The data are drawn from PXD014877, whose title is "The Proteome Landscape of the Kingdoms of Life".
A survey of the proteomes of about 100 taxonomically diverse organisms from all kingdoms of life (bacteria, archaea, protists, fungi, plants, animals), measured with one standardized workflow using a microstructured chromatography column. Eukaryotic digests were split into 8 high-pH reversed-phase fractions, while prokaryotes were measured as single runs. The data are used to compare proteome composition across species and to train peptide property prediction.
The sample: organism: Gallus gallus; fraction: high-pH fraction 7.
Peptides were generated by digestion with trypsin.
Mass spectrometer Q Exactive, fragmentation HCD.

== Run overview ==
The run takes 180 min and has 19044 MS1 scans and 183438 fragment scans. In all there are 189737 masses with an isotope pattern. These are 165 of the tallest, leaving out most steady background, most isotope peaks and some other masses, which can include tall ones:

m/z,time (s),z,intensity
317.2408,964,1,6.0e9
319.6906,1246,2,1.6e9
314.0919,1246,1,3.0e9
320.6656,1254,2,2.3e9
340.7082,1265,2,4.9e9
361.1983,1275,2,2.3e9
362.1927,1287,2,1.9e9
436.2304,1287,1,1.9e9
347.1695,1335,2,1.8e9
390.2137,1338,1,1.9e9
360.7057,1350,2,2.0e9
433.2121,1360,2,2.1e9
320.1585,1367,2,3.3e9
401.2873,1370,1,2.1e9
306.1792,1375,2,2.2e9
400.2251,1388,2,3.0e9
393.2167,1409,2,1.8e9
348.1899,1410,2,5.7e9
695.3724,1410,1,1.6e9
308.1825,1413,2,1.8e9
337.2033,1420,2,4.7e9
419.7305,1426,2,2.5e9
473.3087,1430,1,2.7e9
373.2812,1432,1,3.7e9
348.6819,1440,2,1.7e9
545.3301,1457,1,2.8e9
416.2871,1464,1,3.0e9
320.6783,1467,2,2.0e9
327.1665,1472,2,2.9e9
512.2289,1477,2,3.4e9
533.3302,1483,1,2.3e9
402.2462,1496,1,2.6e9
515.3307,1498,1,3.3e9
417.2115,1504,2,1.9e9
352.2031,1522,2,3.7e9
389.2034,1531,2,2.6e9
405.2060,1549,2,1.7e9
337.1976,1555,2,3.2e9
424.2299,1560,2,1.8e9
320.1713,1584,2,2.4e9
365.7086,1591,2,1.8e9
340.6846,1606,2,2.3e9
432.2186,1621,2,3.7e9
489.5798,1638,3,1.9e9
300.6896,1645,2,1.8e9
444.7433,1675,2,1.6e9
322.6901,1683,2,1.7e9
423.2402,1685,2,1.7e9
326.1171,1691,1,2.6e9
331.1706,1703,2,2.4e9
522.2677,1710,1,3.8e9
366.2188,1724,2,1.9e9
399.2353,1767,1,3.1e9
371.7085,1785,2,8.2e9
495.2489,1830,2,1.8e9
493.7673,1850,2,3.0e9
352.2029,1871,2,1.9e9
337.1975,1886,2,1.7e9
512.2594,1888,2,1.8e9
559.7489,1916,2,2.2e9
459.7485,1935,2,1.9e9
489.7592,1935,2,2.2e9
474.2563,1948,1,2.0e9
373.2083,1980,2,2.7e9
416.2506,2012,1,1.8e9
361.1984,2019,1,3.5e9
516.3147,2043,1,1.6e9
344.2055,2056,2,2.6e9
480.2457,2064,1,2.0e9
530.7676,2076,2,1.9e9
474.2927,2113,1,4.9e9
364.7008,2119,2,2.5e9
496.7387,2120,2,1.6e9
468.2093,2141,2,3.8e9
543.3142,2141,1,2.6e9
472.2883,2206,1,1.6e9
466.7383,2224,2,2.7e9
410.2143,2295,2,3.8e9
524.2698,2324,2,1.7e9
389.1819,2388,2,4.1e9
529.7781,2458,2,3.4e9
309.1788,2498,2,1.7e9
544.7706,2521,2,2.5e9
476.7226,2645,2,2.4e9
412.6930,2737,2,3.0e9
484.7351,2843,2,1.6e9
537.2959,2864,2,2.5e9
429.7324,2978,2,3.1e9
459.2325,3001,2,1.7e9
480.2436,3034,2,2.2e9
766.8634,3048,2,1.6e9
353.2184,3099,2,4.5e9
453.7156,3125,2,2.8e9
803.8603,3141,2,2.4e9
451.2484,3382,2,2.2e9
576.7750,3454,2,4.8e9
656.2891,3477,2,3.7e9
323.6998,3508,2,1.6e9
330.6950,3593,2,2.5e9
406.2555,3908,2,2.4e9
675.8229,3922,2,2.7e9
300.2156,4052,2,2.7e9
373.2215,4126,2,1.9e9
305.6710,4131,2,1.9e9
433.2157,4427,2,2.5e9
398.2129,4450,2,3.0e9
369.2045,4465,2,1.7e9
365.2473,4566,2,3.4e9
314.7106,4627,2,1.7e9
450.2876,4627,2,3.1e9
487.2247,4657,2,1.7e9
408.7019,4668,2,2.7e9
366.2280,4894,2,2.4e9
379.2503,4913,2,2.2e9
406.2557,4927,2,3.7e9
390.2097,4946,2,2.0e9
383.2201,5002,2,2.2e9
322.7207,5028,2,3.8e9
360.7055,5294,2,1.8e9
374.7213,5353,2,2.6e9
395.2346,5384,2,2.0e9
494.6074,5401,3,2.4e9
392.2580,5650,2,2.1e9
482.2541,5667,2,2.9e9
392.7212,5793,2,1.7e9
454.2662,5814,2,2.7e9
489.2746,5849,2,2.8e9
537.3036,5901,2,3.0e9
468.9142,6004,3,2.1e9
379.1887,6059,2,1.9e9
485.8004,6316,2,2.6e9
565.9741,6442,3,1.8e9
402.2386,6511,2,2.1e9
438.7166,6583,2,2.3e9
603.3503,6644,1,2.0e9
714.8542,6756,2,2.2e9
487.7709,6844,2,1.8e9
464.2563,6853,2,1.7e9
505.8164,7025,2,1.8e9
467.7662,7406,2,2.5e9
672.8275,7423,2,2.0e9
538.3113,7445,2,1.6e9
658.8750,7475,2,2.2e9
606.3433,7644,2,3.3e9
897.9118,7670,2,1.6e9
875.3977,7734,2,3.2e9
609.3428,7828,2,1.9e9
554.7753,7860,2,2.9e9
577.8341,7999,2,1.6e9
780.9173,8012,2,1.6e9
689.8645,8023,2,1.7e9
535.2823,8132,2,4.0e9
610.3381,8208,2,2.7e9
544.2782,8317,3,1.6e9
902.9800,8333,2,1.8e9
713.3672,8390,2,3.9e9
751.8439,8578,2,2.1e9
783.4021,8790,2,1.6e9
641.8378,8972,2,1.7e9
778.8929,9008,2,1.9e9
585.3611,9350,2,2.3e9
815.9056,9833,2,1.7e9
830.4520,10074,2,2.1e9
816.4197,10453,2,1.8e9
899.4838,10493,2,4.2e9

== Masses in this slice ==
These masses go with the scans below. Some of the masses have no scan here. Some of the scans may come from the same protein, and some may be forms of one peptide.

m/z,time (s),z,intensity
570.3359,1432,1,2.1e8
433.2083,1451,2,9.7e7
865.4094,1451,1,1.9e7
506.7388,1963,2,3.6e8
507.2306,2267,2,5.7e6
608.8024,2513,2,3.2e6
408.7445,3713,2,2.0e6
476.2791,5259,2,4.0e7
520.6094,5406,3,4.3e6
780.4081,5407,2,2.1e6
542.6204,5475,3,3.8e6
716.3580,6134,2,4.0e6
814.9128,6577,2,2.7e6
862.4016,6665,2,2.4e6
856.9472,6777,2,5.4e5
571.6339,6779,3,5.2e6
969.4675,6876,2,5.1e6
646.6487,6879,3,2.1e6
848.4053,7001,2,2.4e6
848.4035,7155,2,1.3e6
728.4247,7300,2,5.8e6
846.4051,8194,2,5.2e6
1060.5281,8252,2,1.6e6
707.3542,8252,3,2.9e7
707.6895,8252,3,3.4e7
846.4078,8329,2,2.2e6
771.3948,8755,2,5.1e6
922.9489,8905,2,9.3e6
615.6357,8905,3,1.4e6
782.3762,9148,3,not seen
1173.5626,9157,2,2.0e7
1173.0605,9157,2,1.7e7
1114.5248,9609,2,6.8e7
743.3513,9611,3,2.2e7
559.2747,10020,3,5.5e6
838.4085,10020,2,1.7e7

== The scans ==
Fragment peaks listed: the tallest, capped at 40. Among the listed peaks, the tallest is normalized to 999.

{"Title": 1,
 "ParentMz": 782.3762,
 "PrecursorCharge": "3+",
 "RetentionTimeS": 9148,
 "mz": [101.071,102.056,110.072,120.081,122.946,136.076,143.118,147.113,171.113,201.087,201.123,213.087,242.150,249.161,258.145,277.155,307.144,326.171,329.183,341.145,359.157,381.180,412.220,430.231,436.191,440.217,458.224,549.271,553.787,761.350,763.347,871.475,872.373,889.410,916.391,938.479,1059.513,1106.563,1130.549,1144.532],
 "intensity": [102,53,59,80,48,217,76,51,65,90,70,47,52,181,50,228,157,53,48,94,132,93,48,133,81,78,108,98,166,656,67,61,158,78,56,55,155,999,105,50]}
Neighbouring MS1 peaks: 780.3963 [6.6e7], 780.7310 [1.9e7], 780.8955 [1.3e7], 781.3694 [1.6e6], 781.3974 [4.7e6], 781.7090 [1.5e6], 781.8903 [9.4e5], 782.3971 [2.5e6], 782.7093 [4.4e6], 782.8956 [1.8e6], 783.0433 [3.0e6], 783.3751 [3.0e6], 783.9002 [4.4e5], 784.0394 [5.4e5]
Interpreted peaks:
- 147.113: y1
- 307.144: y2
- 436.191: y3
- 549.271: y4
- 761.350: y6
- 381.180: y6^2
- 889.410: y7
- 1059.513: y9
- 1130.549: y10
- 277.155: b2
- 1144.532: b10
- 249.161: a2
- 143.118: int. GL-CO
- 171.113: int. GL
- 201.123: int. VT
- 213.087: int. PD
- 242.150: int. LQ
- 326.171: int. PDL
- 341.145: int. QPD
- 101.071: immonium Q
- 102.056: immonium E
- 120.081: immonium F
- 136.076: immonium Y
Peptide matches:
  LYVTYFGGNEAAGLQPDLEC[Carbamidomethyl]K, 99%
Likely also present: AETGVPAEFSIWTR, 2+, precursor 782.40. Ions: b2 201.087, b4 359.157, b5 458.224, y7 938.479, y9 1106.563

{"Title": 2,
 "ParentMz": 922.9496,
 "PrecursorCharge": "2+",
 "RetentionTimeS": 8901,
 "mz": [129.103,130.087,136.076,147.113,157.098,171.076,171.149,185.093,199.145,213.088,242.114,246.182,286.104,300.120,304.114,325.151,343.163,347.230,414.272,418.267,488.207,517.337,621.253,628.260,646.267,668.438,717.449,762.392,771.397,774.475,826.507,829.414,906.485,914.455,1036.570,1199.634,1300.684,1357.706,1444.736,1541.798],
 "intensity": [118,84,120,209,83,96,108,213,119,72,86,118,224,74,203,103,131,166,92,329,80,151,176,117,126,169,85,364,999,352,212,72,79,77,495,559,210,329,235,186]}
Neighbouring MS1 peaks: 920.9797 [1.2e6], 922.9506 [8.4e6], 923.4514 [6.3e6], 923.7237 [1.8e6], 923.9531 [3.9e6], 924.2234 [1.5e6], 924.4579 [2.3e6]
Interpreted peaks:
- 147.113: y1
- 246.182: y2
- 347.230: y3
- 418.267: y4
- 517.337: y5
- 717.449: y7
- 774.475: y8
- 1036.570: y10
- 1199.634: y11
- 1300.684: y12
- 1357.706: y13
- 1444.736: y14
- 1541.798: y15
- 771.397: y15^2
- 304.114: b3
- 646.267: b7
- 129.103: y1-H2O
- 130.087: y1-NH3
- 762.392: y15-H2O^2
- 171.076: b2-H2O
- 286.104: b3-H2O
- 628.260: b7-H2O
- 157.098: int. PS-CO
- 185.093: int. PS
- 213.088: int. DP
- 242.114: int. PSG
- 300.120: int. SDP
- 343.163: int. PSGT
- 621.253: int. PSGTYD
- 136.076: immonium Y
Peptide matches:
  TSDPSGTYDFGSLVATVK, 99%

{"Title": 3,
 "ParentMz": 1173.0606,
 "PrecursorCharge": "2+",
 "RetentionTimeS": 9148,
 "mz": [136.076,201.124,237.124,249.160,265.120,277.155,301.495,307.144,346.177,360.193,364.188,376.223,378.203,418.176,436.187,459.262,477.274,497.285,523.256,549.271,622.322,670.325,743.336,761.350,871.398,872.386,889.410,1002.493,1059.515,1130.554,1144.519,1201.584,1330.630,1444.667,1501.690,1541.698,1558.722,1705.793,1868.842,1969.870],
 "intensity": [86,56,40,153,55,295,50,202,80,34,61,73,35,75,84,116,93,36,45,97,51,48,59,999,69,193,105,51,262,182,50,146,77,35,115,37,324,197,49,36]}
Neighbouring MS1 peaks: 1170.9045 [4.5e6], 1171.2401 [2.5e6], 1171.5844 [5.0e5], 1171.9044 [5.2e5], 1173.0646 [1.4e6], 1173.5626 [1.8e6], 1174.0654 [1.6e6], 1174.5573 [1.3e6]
Same neutral mass as scan 1, in a different charge state and at about the same time. Shared peaks include that scan's b10, y2, y3, y4, y6, y7, y9 and y10.
Interpreted peaks:
- 307.144: y2
- 436.187: y3
- 549.271: y4
- 761.350: y6
- 889.410: y7
- 1002.493: y8
- 1059.515: y9
- 1130.554: y10
- 1201.584: y11
- 1330.630: y12
- 1444.667: y13
- 1501.690: y14
- 1558.722: y15
- 1705.793: y16
- 1868.842: y17
- 277.155: b2
- 376.223: b3
- 477.274: b4
- 1144.519: b10
- 418.176: y3-H2O
- 743.336: y6-H2O
- 871.398: y7-H2O
- 872.386: y7-NH3
- 1541.698: y15-NH3
- 459.262: b4-H2O
- 622.322: b5-H2O
- 249.160: a2
- 201.124: int. VT
- 237.124: int. TY-CO
- 265.120: int. TY
- 346.177: int. YVT-H2O
- 364.188: int. YVT
- 136.076: immonium Y
Peptide matches:
  LYVTYFGGNEAAGLQPDLEC[Carbamidomethyl]K, 99%

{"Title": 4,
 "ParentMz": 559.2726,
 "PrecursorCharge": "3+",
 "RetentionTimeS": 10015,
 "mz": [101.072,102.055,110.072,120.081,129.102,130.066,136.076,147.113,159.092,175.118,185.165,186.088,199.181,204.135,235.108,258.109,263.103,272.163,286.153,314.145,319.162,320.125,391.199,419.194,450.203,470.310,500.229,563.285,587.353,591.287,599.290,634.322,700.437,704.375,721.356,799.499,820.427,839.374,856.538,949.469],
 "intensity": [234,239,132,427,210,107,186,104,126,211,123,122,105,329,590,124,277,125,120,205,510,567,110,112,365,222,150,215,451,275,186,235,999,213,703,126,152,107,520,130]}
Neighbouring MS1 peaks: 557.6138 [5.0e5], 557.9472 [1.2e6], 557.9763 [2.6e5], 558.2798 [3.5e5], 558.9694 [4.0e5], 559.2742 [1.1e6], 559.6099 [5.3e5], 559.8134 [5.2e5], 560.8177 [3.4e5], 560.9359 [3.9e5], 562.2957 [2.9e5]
Interpreted peaks:
- 147.113: y1
- 204.135: y2
- 319.162: y3
- 450.203: y4
- 563.285: y5
- 634.322: y6
- 721.356: y7
- 820.427: y8
- 949.469: y9
- 186.088: b2
- 314.145: b3
- 500.229: b4
- 599.290: b5
- 129.102: y1-H2O
- 839.374: b7-NH3
- 286.153: a3
- 272.163: int. SAL
- 101.072: immonium Q
- 102.055: immonium E
- 159.092: immonium W
Peptide matches:
  ANQWVQEVSALMDGK, 99%
Likely also present: DFGVIVEALR, 2+, precursor 559.81. Ions: y1 175.118, b2 263.103, b3 320.125, b4 419.194, y5 587.353, y6 700.437

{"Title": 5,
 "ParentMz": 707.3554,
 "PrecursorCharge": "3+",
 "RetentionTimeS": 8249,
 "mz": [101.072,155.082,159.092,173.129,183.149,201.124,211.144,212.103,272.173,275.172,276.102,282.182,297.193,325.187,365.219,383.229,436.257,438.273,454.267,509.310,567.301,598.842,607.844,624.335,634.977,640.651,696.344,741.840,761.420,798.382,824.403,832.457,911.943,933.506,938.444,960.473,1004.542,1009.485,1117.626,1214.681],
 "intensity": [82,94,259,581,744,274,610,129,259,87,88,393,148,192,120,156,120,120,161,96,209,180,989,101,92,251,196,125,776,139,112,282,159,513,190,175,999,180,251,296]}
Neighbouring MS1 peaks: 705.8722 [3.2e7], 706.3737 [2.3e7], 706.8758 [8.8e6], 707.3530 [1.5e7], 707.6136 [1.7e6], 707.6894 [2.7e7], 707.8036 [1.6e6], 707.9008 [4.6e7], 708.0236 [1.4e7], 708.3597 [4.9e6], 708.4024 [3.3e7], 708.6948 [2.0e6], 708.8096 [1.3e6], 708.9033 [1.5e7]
Interpreted peaks:
- 272.173: y2
- 567.301: y5
- 696.344: y6
- 824.403: y7
- 938.444: y8
- 1009.485: y9
- 741.840: y13^2
- 798.382: y14^2
- 911.943: y17^2
- 960.473: y18^2
- 640.651: y18^3
- 201.124: b2
- 173.129: a2
- 212.103: int. PGG
- 325.187: int. PGGL
- 438.273: int. PGGLL
- 509.310: int. PGGLLA
- 101.072: immonium Q
- 159.092: immonium W
Peptide matches:
  LSPGGLLADTWANQEGTHPR, 99%
Likely also present: TVPLATAPIFEQK, 2+, precursor 707.90. Ions: y2 275.172, y6 761.420, y7 832.457, y8 933.506, y9 1004.542, y10 1117.626, y11 1214.681

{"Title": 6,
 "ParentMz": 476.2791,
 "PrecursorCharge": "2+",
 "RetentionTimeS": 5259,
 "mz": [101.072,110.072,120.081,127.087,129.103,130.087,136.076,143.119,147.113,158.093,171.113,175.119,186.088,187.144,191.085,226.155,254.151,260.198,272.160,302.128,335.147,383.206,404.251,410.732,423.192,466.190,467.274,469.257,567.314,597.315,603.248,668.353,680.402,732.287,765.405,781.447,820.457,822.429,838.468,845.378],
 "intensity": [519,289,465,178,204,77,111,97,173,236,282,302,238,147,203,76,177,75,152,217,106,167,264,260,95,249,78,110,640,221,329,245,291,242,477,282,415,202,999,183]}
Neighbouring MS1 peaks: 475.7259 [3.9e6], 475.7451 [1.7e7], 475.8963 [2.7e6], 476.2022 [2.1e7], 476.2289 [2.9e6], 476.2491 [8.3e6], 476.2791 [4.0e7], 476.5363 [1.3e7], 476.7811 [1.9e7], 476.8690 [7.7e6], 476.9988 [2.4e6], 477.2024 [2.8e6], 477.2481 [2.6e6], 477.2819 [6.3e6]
Interpreted peaks:
- 147.113: y1
- 260.198: y2
- 404.251: y4
- 567.314: y5
- 680.402: y6
- 781.447: y7
- 838.468: y8
- 171.113: b2
- 272.160: b3
- 129.103: y1-H2O
- 130.087: y1-NH3
- 820.457: y8-H2O
- 410.732: y8-H2O^2
- 254.151: b3-H2O
- 143.119: a2
- 467.274: p-H2O^2
- 136.076: immonium Y
Peptide matches:
  IGTLYGSLK, 85%
  IGTIYGSLK, 10%
The sequence fits with Ile and with Leu.

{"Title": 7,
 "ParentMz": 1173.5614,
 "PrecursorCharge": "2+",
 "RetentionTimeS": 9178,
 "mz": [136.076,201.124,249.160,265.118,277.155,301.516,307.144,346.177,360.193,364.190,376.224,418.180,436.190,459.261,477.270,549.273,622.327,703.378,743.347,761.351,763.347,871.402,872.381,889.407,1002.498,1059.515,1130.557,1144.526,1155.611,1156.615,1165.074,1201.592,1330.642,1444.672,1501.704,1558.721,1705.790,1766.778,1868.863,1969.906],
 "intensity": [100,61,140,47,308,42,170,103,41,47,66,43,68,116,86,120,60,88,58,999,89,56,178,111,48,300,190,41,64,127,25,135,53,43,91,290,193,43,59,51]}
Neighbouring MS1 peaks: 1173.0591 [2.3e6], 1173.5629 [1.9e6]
Interpreted peaks:
- 307.144: y2
- 436.190: y3
- 549.273: y4
- 761.351: y6
- 889.407: y7
- 1002.498: y8
- 1059.515: y9
- 1130.557: y10
- 1201.592: y11
- 1330.642: y12
- 1444.672: y13
- 1501.704: y14
- 1558.721: y15
- 1705.790: y16
- 1868.863: y17
- 1969.906: y18
- 277.155: b2
- 376.224: b3
- 477.270: b4
- 1144.526: b10
- 418.180: y3-H2O
- 743.347: y6-H2O
- 871.402: y7-H2O
- 872.381: y7-NH3
- 459.261: b4-H2O
- 622.327: b5-H2O
- 249.160: a2
- 201.124: int. VT
- 265.118: int. TY
- 346.177: int. YVT-H2O
- 364.190: int. YVT
- 136.076: immonium Y
Peptide matches:
  LYVTYFGGNEAAGLQPDLEC[Carbamidomethyl]K as its M+1 isotope, 99%

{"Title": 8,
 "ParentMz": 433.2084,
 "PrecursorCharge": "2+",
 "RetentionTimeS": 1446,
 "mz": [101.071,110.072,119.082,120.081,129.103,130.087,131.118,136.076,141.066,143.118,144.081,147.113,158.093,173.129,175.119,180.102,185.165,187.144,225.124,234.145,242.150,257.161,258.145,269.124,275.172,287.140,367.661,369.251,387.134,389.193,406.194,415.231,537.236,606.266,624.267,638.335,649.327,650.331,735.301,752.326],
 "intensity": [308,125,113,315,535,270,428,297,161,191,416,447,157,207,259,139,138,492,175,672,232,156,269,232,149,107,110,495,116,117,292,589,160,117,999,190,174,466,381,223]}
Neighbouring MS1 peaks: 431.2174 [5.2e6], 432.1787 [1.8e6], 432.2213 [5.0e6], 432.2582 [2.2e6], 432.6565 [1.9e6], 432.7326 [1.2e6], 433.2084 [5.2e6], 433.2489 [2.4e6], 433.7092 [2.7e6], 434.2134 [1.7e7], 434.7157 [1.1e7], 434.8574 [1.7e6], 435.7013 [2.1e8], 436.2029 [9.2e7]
Interpreted peaks:
- 147.113: y1
- 234.145: y2
- 406.194: y4
- 537.236: y5
- 269.124: y5^2
- 624.267: y6
- 752.326: y7
- 242.150: b2
- 129.103: y1-H2O
- 130.087: y1-NH3
- 735.301: y7-NH3
- 367.661: y7-H2O^2
- 225.124: b2-NH3
- 101.071: immonium Q
Peptide matches:
  IQSMGDSK, 98%

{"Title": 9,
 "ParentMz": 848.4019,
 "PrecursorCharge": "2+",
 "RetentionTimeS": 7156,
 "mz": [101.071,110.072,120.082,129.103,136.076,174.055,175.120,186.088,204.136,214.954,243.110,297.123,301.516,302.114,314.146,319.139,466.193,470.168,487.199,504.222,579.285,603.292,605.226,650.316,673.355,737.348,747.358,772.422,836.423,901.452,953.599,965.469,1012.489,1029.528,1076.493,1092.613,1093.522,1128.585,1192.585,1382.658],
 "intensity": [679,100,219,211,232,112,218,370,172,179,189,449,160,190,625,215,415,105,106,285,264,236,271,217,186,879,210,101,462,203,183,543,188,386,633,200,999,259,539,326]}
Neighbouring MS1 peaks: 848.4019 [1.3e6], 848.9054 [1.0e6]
Compared with scan 4, the neutral mass is about 19.99 Da heavier. Recurring here: that scan's b2, b3 and y2.
Interpreted peaks:
- 204.136: y2
- 466.193: y4
- 579.285: y5
- 650.316: y6
- 737.348: y7
- 836.423: y8
- 965.469: y9
- 1093.522: y10
- 1192.585: y11
- 1382.658: y12
- 186.088: b2
- 314.146: b3
- 504.222: b4
- 603.292: b5
- 129.103: y1-H2O
- 673.355: y7-CH4SO
- 772.422: y8-CH4SO
- 1029.528: y10-CH4SO
- 1076.493: y10-NH3
- 1128.585: y11-CH4SO
- 747.358: y13-NH3^2
- 297.123: b3-NH3
- 487.199: b4-NH3
- 243.110: int. NQ
- 319.139: int. QW[Trp->Kynurenin]
- 101.071: immonium Q
Peptide matches:
  ANQW[Trp->Kynurenin]VQEVSALM[Oxidation]DGK, 90%

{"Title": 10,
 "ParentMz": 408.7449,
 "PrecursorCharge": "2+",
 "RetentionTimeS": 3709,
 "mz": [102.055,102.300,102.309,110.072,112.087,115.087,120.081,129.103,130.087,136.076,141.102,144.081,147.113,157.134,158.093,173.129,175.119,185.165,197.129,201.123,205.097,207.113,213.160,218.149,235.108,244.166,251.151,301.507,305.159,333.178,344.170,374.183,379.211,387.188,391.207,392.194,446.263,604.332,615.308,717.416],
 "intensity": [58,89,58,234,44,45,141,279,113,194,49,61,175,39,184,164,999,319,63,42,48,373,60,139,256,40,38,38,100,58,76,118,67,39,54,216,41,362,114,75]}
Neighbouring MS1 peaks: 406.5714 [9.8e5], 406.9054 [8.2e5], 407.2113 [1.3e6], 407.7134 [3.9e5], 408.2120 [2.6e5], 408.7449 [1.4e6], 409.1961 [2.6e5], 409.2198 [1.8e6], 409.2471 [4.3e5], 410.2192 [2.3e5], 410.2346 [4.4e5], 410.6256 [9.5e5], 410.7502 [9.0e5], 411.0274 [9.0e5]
Interpreted peaks:
- 147.113: y1
- 218.149: y2
- 333.178: y3
- 446.263: y4
- 604.332: y6
- 717.416: y7
- 213.160: b2
- 129.103: y1-H2O
- 130.087: y1-NH3
- 201.123: y2-NH3
- 185.165: a2
- 387.188: int. SALD
Peptide matches:
  VLSALDAK, 95%

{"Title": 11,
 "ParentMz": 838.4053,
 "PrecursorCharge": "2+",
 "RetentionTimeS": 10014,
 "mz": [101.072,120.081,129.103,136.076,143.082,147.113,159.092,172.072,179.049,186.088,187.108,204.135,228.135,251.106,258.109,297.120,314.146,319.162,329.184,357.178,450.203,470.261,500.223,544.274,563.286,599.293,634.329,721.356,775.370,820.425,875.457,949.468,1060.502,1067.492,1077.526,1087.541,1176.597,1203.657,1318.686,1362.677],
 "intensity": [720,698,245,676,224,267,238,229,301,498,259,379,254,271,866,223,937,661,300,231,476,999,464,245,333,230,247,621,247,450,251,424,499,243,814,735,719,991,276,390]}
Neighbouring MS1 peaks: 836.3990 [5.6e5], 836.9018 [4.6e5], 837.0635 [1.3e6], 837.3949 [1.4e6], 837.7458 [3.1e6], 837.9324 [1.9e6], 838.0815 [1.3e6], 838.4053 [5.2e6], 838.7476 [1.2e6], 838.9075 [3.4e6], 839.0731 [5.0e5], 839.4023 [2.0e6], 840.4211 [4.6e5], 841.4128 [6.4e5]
The same neutral mass as scan 4, at another charge and at about the same time. The peaks in common include scan 4's y2, y3, y4, y5, y6, y7, y8 and y9.
Interpreted peaks:
- 147.113: y1
- 204.135: y2
- 319.162: y3
- 450.203: y4
- 563.286: y5
- 634.329: y6
- 721.356: y7
- 820.425: y8
- 949.468: y9
- 1077.526: y10
- 1176.597: y11
- 1362.677: y12
- 186.088: b2
- 314.146: b3
- 500.223: b4
- 599.293: b5
- 129.103: y1-H2O
- 187.108: y2-NH3
- 1060.502: y10-NH3
- 297.120: b3-NH3
- 228.135: int. VQ
- 258.109: int. QE
- 357.178: int. VQE
- 101.072: immonium Q
- 159.092: immonium W
Peptide matches:
  ANQWVQEVSALMDGK, 99%

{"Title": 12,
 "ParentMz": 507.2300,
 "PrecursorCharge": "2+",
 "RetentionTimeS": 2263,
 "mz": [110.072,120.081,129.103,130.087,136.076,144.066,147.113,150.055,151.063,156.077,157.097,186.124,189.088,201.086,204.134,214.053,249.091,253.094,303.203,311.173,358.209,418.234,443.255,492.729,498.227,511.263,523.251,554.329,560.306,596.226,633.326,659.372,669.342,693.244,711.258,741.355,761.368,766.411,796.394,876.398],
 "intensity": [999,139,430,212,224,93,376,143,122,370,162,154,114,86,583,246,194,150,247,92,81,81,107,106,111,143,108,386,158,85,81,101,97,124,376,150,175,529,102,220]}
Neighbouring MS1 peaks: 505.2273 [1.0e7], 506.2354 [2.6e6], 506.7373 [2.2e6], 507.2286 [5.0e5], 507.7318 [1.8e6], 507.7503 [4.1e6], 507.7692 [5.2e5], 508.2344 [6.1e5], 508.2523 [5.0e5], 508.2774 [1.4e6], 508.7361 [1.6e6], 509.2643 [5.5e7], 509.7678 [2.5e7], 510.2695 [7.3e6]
Interpreted peaks:
- 147.113: y1
- 204.134: y2
- 303.203: y3
- 418.234: y4
- 761.368: y7
- 876.398: y8
- 253.094: b2
- 596.226: b5
- 711.258: b6
- 129.103: y1-H2O
- 130.087: y1-NH3
- 186.124: y2-H2O
- 693.244: b6-H2O
- 498.227: p-H2O^2
- 157.097: int. VG
- 110.072: immonium H
Peptide matches:
  HN[Deamidated]DLDDVGK, 99%

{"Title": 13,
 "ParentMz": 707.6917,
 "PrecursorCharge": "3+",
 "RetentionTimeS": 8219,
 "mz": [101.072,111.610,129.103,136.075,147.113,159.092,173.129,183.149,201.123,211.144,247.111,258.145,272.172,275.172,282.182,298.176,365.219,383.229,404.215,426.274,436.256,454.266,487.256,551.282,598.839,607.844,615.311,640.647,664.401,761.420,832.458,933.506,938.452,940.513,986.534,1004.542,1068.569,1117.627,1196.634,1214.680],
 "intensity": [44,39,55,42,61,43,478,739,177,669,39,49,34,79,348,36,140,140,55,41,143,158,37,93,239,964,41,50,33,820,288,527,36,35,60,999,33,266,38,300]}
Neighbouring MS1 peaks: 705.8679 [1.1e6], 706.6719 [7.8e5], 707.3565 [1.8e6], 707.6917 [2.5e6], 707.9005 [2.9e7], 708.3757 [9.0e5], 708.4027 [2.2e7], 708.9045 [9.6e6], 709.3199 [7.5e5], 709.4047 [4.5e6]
Interpreted peaks:
- 272.172: y2
- 938.452: y8
- 640.647: y18^3
- 201.123: b2
- 298.176: b3
- 173.129: a2
- 101.072: immonium Q
- 159.092: immonium W
Peptide matches:
  LSPGGLLADTWANQEGTHPR as its M+1 isotope, 25%
  none of these, 75%

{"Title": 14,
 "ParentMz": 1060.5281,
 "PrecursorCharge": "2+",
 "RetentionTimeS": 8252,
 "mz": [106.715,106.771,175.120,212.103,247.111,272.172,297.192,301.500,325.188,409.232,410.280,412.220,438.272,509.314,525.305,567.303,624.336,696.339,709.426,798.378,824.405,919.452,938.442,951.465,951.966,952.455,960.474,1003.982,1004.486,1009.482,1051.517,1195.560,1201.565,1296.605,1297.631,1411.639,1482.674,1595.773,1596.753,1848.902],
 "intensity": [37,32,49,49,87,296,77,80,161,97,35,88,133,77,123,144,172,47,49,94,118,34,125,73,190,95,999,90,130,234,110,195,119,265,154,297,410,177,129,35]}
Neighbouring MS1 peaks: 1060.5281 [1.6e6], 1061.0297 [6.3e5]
Same neutral mass as scan 5, at another charge and at about the same time. Shared peaks include scan 5's y2, y5, y6, y7, y8, y9, y14^2 and y18^2.
Interpreted peaks:
- 175.120: y1
- 272.172: y2
- 409.232: y3
- 567.303: y5
- 696.339: y6
- 824.405: y7
- 938.442: y8
- 1009.482: y9
- 1195.560: y10
- 1296.605: y11
- 1411.639: y12
- 1482.674: y13
- 1595.773: y14
- 798.378: y14^2
- 960.474: y18^2
- 1003.982: y19^2
- 412.220: b5
- 525.305: b6
- 709.426: b8
- 1848.902: b18
- 951.465: y18-H2O^2
- 951.966: y18-NH3^2
- 1051.517: p-H2O^2
- 212.103: int. PGG
- 325.188: int. PGGL
- 438.272: int. PGGLL
- 1004.486: y19^2 13C
Peptide matches:
  LSPGGLLADTWANQEGTHPR, 99%

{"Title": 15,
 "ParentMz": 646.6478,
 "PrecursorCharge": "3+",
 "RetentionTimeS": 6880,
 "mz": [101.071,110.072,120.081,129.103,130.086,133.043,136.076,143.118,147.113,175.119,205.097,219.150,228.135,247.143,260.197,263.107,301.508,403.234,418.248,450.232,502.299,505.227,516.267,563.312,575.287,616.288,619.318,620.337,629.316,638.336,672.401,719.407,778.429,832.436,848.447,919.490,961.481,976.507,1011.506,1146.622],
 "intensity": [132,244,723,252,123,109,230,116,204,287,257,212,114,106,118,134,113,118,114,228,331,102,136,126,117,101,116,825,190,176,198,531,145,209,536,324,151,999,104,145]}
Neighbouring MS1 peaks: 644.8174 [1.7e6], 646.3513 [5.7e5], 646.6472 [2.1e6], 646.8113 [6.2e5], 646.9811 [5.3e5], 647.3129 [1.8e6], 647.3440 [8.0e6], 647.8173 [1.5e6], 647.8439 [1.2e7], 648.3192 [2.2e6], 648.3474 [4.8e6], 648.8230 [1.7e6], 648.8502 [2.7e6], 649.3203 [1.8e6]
Interpreted peaks:
- 175.119: y1
- 403.234: y3
- 502.299: y4
- 672.401: y6
- 832.436: y7
- 961.481: y8
- 247.143: b2
- 505.227: b4
- 219.150: a2
- 101.071: immonium Q
- 120.081: immonium F
- 133.043: immonium C(cam)
Peptide matches:
  FVEEVSTGQEC[Carbamidomethyl]GIVLDR, 99%

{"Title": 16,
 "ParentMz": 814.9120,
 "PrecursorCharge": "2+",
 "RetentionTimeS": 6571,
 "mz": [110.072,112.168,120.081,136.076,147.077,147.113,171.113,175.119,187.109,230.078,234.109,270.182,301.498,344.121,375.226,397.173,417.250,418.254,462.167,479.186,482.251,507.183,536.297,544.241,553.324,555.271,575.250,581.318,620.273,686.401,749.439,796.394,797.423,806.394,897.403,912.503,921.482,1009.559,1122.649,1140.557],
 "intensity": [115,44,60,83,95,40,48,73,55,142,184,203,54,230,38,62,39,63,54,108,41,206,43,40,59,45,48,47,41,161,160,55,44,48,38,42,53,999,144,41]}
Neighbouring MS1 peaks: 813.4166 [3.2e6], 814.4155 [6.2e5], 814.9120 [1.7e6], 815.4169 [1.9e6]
Interpreted peaks:
- 175.119: y1
- 749.439: y6
- 375.226: y6^2
- 912.503: y7
- 1009.559: y8
- 1122.649: y9
- 230.078: b2
- 344.121: b3
- 507.183: b4
- 620.273: b5
- 479.186: a4
- 806.394: p-NH3^2
- 110.072: immonium H
- 136.076: immonium Y
Peptide matches:
  DNNYLPYPIHQVR, 99%

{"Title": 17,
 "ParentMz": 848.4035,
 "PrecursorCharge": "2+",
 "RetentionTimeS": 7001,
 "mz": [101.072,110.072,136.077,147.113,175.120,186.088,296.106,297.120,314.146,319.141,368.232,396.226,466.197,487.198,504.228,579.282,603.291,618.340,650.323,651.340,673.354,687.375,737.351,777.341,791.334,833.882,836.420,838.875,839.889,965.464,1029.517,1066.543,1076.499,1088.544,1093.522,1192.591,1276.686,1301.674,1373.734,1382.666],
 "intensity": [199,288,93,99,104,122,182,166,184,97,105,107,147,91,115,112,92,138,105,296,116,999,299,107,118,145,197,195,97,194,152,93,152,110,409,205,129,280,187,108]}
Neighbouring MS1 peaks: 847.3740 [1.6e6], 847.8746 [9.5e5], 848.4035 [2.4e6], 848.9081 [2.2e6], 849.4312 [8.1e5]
Same precursor as scan 9, but 3 min earlier. The peaks in common include scan 9's y5, y6, y7, y8, y9, y10, y11 and y12.
Interpreted peaks:
- 147.113: y1
- 466.197: y4
- 579.282: y5
- 650.323: y6
- 737.351: y7
- 836.420: y8
- 965.464: y9
- 1093.522: y10
- 1192.591: y11
- 1382.666: y12
- 186.088: b2
- 314.146: b3
- 603.291: b5
- 673.354: y7-CH4SO
- 1029.517: y10-CH4SO
- 1076.499: y10-NH3
- 297.120: b3-NH3
- 487.198: b4-NH3
- 839.889: p-NH3^2
- 319.141: int. QW[Trp->Kynurenin]
- 101.072: immonium Q
Peptide matches:
  ANQW[Trp->Kynurenin]VQEVSALM[Oxidation]DGK, 90%

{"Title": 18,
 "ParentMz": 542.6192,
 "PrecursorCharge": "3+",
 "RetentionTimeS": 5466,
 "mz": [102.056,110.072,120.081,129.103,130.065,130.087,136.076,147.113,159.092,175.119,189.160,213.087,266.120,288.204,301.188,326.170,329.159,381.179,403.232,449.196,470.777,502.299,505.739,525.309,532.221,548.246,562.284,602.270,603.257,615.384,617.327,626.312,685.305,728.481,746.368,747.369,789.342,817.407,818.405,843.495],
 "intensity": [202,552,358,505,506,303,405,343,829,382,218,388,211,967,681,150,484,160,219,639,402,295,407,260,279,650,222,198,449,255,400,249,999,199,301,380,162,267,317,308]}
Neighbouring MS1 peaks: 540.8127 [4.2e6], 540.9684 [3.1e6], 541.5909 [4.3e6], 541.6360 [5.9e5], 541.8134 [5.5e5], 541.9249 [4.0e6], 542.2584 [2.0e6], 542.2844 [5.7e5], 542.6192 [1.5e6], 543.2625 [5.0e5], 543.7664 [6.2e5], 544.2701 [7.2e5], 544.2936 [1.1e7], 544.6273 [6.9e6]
Interpreted peaks:
- 175.119: y1
- 288.204: y2
- 843.495: y7
- 470.777: y8^2
- 102.056: immonium E
Peptide matches:
  VNEDDIPNLINTLR, 50%
  none of these, 50%

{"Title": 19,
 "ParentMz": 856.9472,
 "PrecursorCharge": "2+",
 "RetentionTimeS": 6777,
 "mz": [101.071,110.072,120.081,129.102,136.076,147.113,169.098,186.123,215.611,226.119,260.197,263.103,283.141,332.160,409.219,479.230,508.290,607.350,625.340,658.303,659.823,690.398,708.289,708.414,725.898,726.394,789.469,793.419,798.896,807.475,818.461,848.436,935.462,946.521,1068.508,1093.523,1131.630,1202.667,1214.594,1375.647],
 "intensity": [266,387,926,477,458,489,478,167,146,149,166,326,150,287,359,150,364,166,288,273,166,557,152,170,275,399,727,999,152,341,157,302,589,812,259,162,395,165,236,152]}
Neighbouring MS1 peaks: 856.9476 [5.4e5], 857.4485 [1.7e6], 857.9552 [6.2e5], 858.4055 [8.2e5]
Interpreted peaks:
- 147.113: y1
- 260.197: y2
- 818.461: y7
- 946.521: y9
- 1131.630: y10
- 1202.667: y11
- 725.898: y13^2
- 263.103: b2
- 129.102: y1-H2O
- 848.436: p-NH3^2
- 101.071: immonium Q
- 120.081: immonium F
- 726.394: y13^2 13C
Peptide matches:
  FDFTAK[Carbamidomethyl]GALSTQEIK, 75%
  none of these, 25%

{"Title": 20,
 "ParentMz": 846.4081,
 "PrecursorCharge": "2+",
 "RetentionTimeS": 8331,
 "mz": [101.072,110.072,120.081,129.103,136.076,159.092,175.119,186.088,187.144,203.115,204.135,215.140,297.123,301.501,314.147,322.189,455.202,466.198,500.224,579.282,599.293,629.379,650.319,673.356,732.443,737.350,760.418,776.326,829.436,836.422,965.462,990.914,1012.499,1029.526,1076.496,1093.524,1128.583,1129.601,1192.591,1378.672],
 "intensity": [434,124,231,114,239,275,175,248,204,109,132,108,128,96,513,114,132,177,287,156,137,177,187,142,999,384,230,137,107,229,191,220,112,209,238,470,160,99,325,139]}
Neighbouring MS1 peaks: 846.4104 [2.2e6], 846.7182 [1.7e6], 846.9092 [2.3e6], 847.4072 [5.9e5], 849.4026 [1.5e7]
Relative to scan 9, this peptide measures about 3.99 Da lighter. Shared peaks include that scan's y4, y5, y6, y7, y8, y9, y10 and y11. Moved by the same mass: scan 9's b4 to 500.224, b5 to 599.293, y12 to 1378.672.
Interpreted peaks:
- 204.135: y2
- 466.198: y4
- 579.282: y5
- 650.319: y6
- 737.350: y7
- 836.422: y8
- 965.462: y9
- 1093.524: y10
- 1192.591: y11
- 1378.672: y12
- 186.088: b2
- 314.147: b3
- 500.224: b4
- 599.293: b5
- 129.103: y1-H2O
- 673.356: y7-CH4SO
- 1029.526: y10-CH4SO
- 1076.496: y10-NH3
- 297.123: b3-NH3
- 101.072: immonium Q
- 159.092: immonium W
Peptide matches:
  ANQWVQEVSALM[Oxidation]DGK, 99%

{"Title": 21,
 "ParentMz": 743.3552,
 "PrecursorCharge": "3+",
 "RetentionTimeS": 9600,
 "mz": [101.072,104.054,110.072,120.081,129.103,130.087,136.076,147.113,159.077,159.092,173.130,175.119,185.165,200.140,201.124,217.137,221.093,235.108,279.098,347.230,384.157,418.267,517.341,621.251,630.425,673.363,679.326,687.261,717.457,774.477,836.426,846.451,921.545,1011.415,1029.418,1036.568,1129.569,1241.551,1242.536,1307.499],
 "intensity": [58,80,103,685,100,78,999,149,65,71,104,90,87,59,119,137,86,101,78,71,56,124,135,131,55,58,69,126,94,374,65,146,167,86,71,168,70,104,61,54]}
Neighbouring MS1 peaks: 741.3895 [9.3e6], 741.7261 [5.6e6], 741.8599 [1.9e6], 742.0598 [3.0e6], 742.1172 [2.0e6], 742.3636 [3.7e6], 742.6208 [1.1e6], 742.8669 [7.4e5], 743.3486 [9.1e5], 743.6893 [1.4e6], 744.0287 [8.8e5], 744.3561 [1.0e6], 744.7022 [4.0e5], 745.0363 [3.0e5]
Relative to scan 2, this peptide measures about 383.16 Da heavier. Shared peaks include scan 2's y1, y3, y4, y5, y7, y8 and y10. Shifted by that mass: scan 2's b3 to 687.261 (b6 here), b7 to 1029.418 (b10 here).
Interpreted peaks:
- 147.113: y1
- 347.230: y3
- 418.267: y4
- 517.341: y5
- 630.425: y6
- 717.457: y7
- 774.477: y8
- 921.545: y9
- 1036.568: y10
- 221.093: b2
- 384.157: b3
- 687.261: b6
- 1029.418: b10
- 1307.499: b12
- 129.103: y1-H2O
- 130.087: y1-NH3
- 201.124: y4-NH3^2
- 1011.415: b10-H2O
- 159.077: int. GT
- 279.098: int. YD
- 621.251: int. PSGTYD
- 120.081: immonium F
- 136.076: immonium Y
Peptide matches:
  YGYTSDPSGTYDFGSLVATVK, 90%

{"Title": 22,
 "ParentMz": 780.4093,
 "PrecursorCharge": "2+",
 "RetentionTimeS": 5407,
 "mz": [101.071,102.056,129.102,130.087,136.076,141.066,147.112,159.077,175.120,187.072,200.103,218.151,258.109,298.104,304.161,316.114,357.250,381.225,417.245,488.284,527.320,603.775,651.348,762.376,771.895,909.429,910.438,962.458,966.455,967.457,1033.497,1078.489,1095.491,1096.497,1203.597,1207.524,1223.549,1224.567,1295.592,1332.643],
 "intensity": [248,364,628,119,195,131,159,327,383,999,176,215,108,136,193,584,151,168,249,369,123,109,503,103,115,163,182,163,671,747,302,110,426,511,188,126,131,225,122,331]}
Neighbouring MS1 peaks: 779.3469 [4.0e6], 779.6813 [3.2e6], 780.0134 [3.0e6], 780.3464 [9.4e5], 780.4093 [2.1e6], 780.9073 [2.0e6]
Interpreted peaks:
- 147.112: y1
- 218.151: y2
- 962.458: y8
- 1033.497: y9
- 1203.597: y11
- 1332.643: y12
- 527.320: b5
- 129.102: y1-H2O
- 130.087: y1-NH3
- 771.895: p-NH3^2
- 101.071: immonium Q
- 102.056: immonium E
Peptide matches:
  KVEGIANQMIEEAK, 90%

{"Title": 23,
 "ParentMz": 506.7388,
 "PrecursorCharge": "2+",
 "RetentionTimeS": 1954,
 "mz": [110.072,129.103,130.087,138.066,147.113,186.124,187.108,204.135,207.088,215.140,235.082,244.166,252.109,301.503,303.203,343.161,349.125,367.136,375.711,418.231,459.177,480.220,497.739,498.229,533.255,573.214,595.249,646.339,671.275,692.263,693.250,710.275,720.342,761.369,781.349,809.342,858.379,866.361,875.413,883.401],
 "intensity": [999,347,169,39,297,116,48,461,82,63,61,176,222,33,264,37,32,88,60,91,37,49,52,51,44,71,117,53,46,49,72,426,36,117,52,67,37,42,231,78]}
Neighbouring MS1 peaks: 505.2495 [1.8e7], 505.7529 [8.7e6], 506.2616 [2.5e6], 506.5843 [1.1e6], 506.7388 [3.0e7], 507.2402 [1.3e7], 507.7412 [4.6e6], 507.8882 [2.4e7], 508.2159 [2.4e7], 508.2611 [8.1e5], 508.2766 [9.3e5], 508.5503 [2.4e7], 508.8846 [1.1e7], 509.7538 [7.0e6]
Relative to scan 12, the neutral mass is about 0.98 Da lighter. Recurring here: scan 12's y1, y2, y3, y4 and y7. Shifted by that mass: scan 12's b2 to 252.109, b5 to 595.249, b6 to 710.275, y8 to 875.413.
Interpreted peaks:
- 147.113: y1
- 204.135: y2
- 303.203: y3
- 418.231: y4
- 533.255: y5
- 646.339: y6
- 761.369: y7
- 875.413: y8
- 252.109: b2
- 367.136: b3
- 480.220: b4
- 595.249: b5
- 710.275: b6
- 809.342: b7
- 866.361: b8
- 129.103: y1-H2O
- 130.087: y1-NH3
- 186.124: y2-H2O
- 187.108: y2-NH3
- 858.379: y8-NH3
- 235.082: b2-NH3
- 349.125: b3-H2O
- 692.263: b6-H2O
- 693.250: b6-NH3
- 781.349: a7
- 497.739: p-H2O^2
- 498.229: p-NH3^2
- 343.161: int. NDL
- 110.072: immonium H
Peptide matches:
  HNDLDDVGK, 99%

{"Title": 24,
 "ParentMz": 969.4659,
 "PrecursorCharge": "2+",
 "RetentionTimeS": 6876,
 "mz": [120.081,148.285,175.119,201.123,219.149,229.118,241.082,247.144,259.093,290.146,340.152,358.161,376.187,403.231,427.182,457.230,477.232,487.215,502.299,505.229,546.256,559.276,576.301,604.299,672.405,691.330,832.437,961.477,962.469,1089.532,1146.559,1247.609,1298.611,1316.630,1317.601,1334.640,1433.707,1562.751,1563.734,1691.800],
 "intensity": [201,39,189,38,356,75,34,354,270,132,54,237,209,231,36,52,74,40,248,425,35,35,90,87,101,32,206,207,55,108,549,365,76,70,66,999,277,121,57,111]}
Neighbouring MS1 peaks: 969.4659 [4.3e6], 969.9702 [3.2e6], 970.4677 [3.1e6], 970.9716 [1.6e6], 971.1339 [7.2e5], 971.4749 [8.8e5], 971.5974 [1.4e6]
Same neutral mass as scan 15, in a different charge state and at about the same time. Recurring here: that scan's b2, b4, y1, y3, y4, y6, y7 and y8.
Interpreted peaks:
- 175.119: y1
- 290.146: y2
- 403.231: y3
- 502.299: y4
- 672.405: y6
- 832.437: y7
- 961.477: y8
- 1089.532: y9
- 1146.559: y10
- 1247.609: y11
- 1334.640: y12
- 1433.707: y13
- 1562.751: y14
- 1691.800: y15
- 247.144: b2
- 376.187: b3
- 505.229: b4
- 604.299: b5
- 691.330: b6
- 1316.630: y12-H2O
- 1317.601: y12-NH3
- 487.215: b4-H2O
- 219.149: a2
- 477.232: a4
- 576.301: a5
- 201.123: int. VE-CO
- 229.118: int. VE
- 241.082: int. EE-H2O
- 259.093: int. EE
- 340.152: int. VEE-H2O
- 358.161: int. VEE
- 457.230: int. VEEV
- 120.081: immonium F
Peptide matches:
  FVEEVSTGQEC[Carbamidomethyl]GIVLDR, 99%

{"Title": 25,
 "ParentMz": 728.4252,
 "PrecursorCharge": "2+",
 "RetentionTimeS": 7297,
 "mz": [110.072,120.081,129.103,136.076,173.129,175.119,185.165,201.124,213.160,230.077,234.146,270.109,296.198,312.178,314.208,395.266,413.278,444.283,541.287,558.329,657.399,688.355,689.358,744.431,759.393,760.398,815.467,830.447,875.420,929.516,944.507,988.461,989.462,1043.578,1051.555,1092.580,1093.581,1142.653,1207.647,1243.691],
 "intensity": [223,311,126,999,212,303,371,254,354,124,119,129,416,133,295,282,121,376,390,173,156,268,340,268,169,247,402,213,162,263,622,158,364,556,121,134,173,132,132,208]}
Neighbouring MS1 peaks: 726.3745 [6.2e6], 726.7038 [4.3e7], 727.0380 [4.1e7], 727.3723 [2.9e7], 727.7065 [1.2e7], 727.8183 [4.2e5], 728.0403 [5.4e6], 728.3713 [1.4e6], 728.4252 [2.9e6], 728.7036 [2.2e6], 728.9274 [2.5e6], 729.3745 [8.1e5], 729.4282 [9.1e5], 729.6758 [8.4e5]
Interpreted peaks:
- 234.146: y2
- 444.283: y4
- 558.329: y5
- 657.399: y6
- 744.431: y7
- 815.467: y8
- 944.507: y9
- 1043.578: y10
- 1142.653: y11
- 1243.691: y12
- 213.160: b2
- 314.208: b3
- 413.278: b4
- 129.103: y1-H2O
- 296.198: b3-H2O
- 395.266: b4-H2O
- 1092.580: b11-NH3
- 185.165: a2
- 173.129: int. TV-CO
- 201.124: int. TV
- 1093.581: b11-NH3 13C
Peptide matches:
  VLTVVEASVNPISK, 99%

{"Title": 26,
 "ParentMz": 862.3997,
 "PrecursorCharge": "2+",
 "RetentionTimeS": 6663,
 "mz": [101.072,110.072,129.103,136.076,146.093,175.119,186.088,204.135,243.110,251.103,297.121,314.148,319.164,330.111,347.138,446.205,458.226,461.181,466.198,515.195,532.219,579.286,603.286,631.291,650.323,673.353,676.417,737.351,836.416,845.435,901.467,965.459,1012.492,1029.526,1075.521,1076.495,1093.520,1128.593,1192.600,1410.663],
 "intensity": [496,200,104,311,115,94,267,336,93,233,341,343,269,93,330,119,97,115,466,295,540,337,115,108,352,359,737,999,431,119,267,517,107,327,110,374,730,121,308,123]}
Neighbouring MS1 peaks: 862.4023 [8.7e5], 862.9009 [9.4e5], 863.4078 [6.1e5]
Relative to scan 20, this peptide measures about 31.98 Da heavier. Recurring here: that scan's y4, y5, y6, y7, y8, y9, y10 and y11. Shifted by that mass: scan 20's b4 to 532.219, b5 to 631.291, y12 to 1410.663.
Interpreted peaks:
- 204.135: y2
- 319.164: y3
- 466.198: y4
- 579.286: y5
- 650.323: y6
- 737.351: y7
- 836.416: y8
- 965.459: y9
- 1093.520: y10
- 1192.600: y11
- 1410.663: y12
- 186.088: b2
- 314.148: b3
- 532.219: b4
- 631.291: b5
- 129.103: y1-H2O
- 673.353: y7-CH4SO
- 901.467: y9-CH4SO
- 1029.526: y10-CH4SO
- 1075.521: y10-H2O
- 1076.495: y10-NH3
- 1128.593: y11-CH4SO
- 297.121: b3-NH3
- 515.195: b4-NH3
- 243.110: int. NQ
- 347.138: int. QW[Dioxidation]
- 446.205: int. QW[Dioxidation]V
- 461.181: int. NQW[Dioxidation]
- 101.072: immonium Q
Peptide matches:
  ANQW[Dioxidation]VQEVSALM[Oxidation]DGK, 90%

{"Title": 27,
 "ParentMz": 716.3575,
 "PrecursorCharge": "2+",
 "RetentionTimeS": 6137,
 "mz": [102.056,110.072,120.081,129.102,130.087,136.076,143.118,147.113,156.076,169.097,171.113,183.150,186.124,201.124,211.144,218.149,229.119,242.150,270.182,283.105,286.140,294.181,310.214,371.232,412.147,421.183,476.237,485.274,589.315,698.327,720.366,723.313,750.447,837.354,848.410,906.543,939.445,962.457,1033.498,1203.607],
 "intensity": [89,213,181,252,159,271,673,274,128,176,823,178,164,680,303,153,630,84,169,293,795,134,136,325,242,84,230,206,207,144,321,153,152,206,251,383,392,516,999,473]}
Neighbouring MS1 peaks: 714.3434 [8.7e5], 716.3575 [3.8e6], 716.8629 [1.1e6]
Against scan 22, the neutral mass is about 128.10 Da lighter. Shared peaks include that scan's y1, y2, y8, y9 and y11.
Interpreted peaks:
- 147.113: y1
- 218.149: y2
- 476.237: y4
- 589.315: y5
- 720.366: y6
- 848.410: y7
- 962.457: y8
- 1033.498: y9
- 1203.607: y11
- 229.119: b2
- 286.140: b3
- 129.102: y1-H2O
- 130.087: y1-NH3
- 201.124: a2
- 143.118: int. GI-CO
- 171.113: int. GI
- 242.150: int. GIA
- 102.056: immonium E
Peptide matches:
  VEGIANQMIEEAK, 90%

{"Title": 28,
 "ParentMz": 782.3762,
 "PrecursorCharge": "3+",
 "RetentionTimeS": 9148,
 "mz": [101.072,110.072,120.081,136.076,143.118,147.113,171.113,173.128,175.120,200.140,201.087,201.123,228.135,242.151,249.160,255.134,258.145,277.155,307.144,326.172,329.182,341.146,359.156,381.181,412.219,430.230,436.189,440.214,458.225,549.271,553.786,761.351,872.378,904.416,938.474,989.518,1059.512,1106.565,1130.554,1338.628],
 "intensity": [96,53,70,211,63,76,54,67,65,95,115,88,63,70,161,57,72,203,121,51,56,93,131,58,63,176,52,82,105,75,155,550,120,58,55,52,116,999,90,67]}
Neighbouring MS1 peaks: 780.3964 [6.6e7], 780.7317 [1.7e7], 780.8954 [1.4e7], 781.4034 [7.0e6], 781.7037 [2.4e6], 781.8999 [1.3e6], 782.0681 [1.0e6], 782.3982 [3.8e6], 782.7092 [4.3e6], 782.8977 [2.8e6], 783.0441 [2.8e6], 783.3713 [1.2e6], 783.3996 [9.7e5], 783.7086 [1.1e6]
The same precursor as scan 1 and at about the same time. The peaks in common include scan 1's y1, y2, y3, y4, y6, y6^2, y9 and y10.
Interpreted peaks:
- 147.113: y1
- 307.144: y2
- 436.189: y3
- 549.271: y4
- 761.351: y6
- 381.181: y6^2
- 1059.512: y9
- 1130.554: y10
- 277.155: b2
- 872.378: y7-NH3
- 249.160: a2
- 242.151: int. AGL
- 326.172: int. PDL
- 341.146: int. QPD
- 101.072: immonium Q
- 120.081: immonium F
- 136.076: immonium Y
Peptide matches:
  LYVTYFGGNEAAGLQPDLEC[Carbamidomethyl]K, 90%
Likely also present: AETGVPAEFSIWTR, 2+, precursor 782.40. Ions: y1 175.120, b2 201.087, b4 359.156, b5 458.225, y7 938.474, y9 1106.565

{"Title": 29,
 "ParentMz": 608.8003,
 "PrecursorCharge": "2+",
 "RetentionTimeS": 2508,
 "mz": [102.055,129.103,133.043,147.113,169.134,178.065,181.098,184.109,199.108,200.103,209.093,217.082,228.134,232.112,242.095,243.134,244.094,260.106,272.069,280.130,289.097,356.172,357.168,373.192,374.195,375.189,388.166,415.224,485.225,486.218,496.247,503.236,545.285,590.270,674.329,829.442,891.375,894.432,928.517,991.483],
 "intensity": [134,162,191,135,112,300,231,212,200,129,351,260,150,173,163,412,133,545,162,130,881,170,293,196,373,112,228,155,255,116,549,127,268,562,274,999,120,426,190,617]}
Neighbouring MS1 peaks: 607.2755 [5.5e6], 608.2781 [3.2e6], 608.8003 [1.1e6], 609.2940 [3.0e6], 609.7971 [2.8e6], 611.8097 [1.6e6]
Interpreted peaks:
- 147.113: y1
- 829.442: y7
- 415.224: y7^2
- 928.517: y8
- 289.097: b2
- 388.166: b3
- 485.225: b4
- 129.103: y1-H2O
- 272.069: b2-NH3
- 133.043: a1
- 102.055: immonium E
Peptide matches:
  C[Carbamidomethyl]QVPQETVQK, 50%
  none of these, 50%

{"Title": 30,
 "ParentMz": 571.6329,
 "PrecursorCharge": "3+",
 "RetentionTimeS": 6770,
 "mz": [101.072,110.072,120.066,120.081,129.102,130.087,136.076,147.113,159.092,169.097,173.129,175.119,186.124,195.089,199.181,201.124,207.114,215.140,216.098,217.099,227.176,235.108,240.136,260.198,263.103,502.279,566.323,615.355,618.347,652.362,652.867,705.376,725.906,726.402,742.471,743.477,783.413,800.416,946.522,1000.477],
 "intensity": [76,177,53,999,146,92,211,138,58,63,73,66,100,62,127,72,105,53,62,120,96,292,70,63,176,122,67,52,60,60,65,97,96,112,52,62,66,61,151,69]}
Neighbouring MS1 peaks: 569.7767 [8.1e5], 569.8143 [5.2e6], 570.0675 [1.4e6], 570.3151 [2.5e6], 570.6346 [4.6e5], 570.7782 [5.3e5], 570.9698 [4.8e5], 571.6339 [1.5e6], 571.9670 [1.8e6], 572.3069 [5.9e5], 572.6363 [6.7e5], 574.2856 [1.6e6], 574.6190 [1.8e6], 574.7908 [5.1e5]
Interpreted peaks:
- 147.113: y1
- 260.198: y2
- 618.347: y5
- 705.376: y6
- 946.522: y9
- 566.323: y10^2
- 652.362: y12^2
- 725.906: y13^2
- 783.413: y14^2
- 263.103: b2
- 129.102: y1-H2O
- 130.087: y1-NH3
- 235.108: a2
- 173.129: int. LS-CO
- 201.124: int. LS
- 101.072: immonium Q
- 120.081: immonium F
- 652.867: y12^2 13C
- 726.402: y13^2 13C
Peptide matches:
  FDFTAK[Carbamidomethyl]GALSTQEIK, 75%
  none of these, 25%

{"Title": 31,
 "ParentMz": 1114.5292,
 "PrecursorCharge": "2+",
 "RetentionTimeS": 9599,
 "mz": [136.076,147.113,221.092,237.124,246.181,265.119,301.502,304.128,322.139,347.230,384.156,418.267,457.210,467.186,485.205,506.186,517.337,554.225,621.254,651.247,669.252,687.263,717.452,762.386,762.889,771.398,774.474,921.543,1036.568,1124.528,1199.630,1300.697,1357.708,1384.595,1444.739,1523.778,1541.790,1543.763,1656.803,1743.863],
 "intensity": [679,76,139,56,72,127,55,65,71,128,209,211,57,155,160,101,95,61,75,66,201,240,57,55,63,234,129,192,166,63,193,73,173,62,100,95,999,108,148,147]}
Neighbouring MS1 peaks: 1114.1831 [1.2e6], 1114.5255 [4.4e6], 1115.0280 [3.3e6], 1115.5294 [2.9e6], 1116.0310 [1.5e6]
The same neutral mass as scan 21, at another charge and at about the same time. Recurring here: scan 21's y1, y3, y4, y5, y7, y8, y9 and y10.
Interpreted peaks:
- 147.113: y1
- 246.181: y2
- 347.230: y3
- 418.267: y4
- 517.337: y5
- 717.452: y7
- 774.474: y8
- 921.543: y9
- 1036.568: y10
- 1199.630: y11
- 1357.708: y13
- 1444.739: y14
- 1541.790: y15
- 771.398: y15^2
- 1656.803: y16
- 1743.863: y17
- 221.092: b2
- 384.156: b3
- 485.205: b4
- 687.263: b6
- 1523.778: y15-H2O
- 762.386: y15-H2O^2
- 762.889: y15-NH3^2
- 554.225: b5-H2O
- 669.252: b6-H2O
- 457.210: a4
- 237.124: int. YT-CO
- 265.119: int. YT
- 304.128: int. GYT-H2O
- 322.139: int. GYT
- 621.254: int. PSGTYD
- 136.076: immonium Y
Peptide matches:
  YGYTSDPSGTYDFGSLVATVK, 90%

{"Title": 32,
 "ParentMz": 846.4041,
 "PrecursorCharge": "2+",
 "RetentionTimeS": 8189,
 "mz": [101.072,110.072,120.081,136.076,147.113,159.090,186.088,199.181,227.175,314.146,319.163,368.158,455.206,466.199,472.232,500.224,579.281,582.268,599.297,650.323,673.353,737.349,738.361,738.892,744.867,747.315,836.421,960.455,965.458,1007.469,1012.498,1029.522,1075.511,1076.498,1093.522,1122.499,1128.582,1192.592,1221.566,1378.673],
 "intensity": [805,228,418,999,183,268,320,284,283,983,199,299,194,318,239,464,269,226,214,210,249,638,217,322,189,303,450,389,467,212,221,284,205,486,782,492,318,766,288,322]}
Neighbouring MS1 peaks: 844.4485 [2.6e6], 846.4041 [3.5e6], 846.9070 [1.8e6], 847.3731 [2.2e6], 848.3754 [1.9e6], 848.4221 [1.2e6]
Same precursor as scan 20, but 2 min earlier. The peaks in common include scan 20's y5, y6, y7, y8, y9, y10, y11 and y12.
Interpreted peaks:
- 147.113: y1
- 319.163: y3
- 466.199: y4
- 579.281: y5
- 650.323: y6
- 737.349: y7
- 836.421: y8
- 965.458: y9
- 1093.522: y10
- 1192.592: y11
- 1378.673: y12
- 186.088: b2
- 314.146: b3
- 500.224: b4
- 599.297: b5
- 673.353: y7-CH4SO
- 1029.522: y10-CH4SO
- 1075.511: y10-H2O
- 1076.498: y10-NH3
- 744.867: y13-H2O^2
- 582.268: b5-NH3
- 472.232: a4
- 101.072: immonium Q
- 159.090: immonium W
Peptide matches:
  ANQWVQEVSALM[Oxidation]DGK, 99%

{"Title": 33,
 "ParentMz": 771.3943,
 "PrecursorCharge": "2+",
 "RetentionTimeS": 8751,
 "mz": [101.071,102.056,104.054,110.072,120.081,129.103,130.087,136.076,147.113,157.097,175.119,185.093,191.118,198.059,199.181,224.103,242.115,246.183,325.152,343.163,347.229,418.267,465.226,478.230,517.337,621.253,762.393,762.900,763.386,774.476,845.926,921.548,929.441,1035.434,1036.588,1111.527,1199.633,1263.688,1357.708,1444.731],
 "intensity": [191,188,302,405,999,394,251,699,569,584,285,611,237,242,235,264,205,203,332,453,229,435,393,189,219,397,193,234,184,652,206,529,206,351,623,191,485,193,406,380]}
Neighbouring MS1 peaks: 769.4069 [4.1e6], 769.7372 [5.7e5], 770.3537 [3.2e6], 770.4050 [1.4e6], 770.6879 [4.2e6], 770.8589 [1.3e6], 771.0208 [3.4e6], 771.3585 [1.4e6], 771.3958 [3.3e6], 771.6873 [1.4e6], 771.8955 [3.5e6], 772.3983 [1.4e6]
Against scan 2, the neutral mass is about 303.11 Da lighter. Shared peaks include scan 2's y2, y3, y4, y5, y8, y11, y13 and y14. Moved by the same mass: scan 2's b7 to 343.163 (b4 here).
Interpreted peaks:
- 147.113: y1
- 246.183: y2
- 347.229: y3
- 418.267: y4
- 517.337: y5
- 774.476: y8
- 921.548: y9
- 1199.633: y11
- 1357.708: y13
- 1444.731: y14
- 185.093: b2
- 242.115: b3
- 343.163: b4
- 621.253: b6
- 129.103: y1-H2O
- 130.087: y1-NH3
- 224.103: b3-H2O
- 325.152: b4-H2O
- 157.097: a2
- 762.393: p-H2O^2
- 120.081: immonium F
- 136.076: immonium Y
- 762.900: p-H2O^2 13C
Peptide matches:
  PSGTYDFGSLVATVK, 99%

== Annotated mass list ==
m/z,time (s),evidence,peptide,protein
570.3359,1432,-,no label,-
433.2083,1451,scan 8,IQSMGDSK,AARS1
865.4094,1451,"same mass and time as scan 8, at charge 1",IQSMGDSK,AARS1
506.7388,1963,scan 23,HNDLDDVGK,AARS1 (or a close relative)
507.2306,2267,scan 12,HN[Deamidated]DLDDVGK,AARS1 (or a close relative)
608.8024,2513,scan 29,C[Carbamidomethyl]QVPQETVQK (uncertain),"AARS1, if the peptide is right"
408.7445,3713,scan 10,VLSALDAK,AARS1
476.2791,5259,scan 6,IGTLYGSLK,AARS1
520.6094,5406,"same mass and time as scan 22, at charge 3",KVEGIANQMIEEAK,AARS1
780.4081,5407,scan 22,KVEGIANQMIEEAK,AARS1
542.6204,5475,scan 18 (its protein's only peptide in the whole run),VNEDDIPNLINTLR (uncertain),"EXAD, if the peptide is right (rests on one peptide)"
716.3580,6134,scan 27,VEGIANQMIEEAK,AARS1
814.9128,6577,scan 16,DNNYLPYPIHQVR,CLK2
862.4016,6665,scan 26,ANQW[Dioxidation]VQEVSALM[Oxidation]DGK,AARS1
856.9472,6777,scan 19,FDFTAK[Carbamidomethyl]GALSTQEIK (uncertain),"AARS1, if the peptide is right"
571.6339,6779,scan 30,FDFTAK[Carbamidomethyl]GALSTQEIK (uncertain),"AARS1, if the peptide is right"
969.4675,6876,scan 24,FVEEVSTGQEC[Carbamidomethyl]GIVLDR,AARS1
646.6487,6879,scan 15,FVEEVSTGQEC[Carbamidomethyl]GIVLDR,AARS1
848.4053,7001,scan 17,ANQW[Trp->Kynurenin]VQEVSALM[Oxidation]DGK,AARS1
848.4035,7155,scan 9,ANQW[Trp->Kynurenin]VQEVSALM[Oxidation]DGK,AARS1
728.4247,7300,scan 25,VLTVVEASVNPISK,ERBIN
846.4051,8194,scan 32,ANQWVQEVSALM[Oxidation]DGK,AARS1
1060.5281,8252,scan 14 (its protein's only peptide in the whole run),LSPGGLLADTWANQEGTHPR,TBK1 (rests on one peptide)
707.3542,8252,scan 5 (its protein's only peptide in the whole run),LSPGGLLADTWANQEGTHPR,TBK1 (rests on one peptide)
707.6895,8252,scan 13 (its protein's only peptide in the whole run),LSPGGLLADTWANQEGTHPR as its M+1 isotope (only a guess),"TBK1, if the peptide is right (rests on one peptide)"
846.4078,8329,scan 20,ANQWVQEVSALM[Oxidation]DGK,AARS1
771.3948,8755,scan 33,PSGTYDFGSLVATVK,AARS1
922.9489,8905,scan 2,TSDPSGTYDFGSLVATVK,AARS1
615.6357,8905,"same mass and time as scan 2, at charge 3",TSDPSGTYDFGSLVATVK,AARS1
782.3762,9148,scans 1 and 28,LYVTYFGGNEAAGLQPDLEC[Carbamidomethyl]K,AARS1
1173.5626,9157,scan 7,LYVTYFGGNEAAGLQPDLEC[Carbamidomethyl]K as its M+1 isotope,AARS1
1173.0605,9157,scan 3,LYVTYFGGNEAAGLQPDLEC[Carbamidomethyl]K,AARS1
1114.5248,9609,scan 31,YGYTSDPSGTYDFGSLVATVK,AARS1
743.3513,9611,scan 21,YGYTSDPSGTYDFGSLVATVK,AARS1
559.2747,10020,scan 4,ANQWVQEVSALMDGK,AARS1
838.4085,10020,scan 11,ANQWVQEVSALMDGK,AARS1

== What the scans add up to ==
- Scans 1, 2, 3, 4, 6, 7, 8, 9, 10, 11, 12, 15, 17, 20, 21, 22, 23, 24, 26, 27, 28, 31, 32 and 33: 12 peptides of Alanine--tRNA ligase (AARS1, A0A8V0ZEK6). These scans cover residues 82-90, 133-153, 397-404, 487-507, 515-531, 576-584, 659-672, 781-788 and 926-940 of its 978 residues. 1 of the peptides could also come from a close relative. Scans 19, 29 and 30 may belong here too.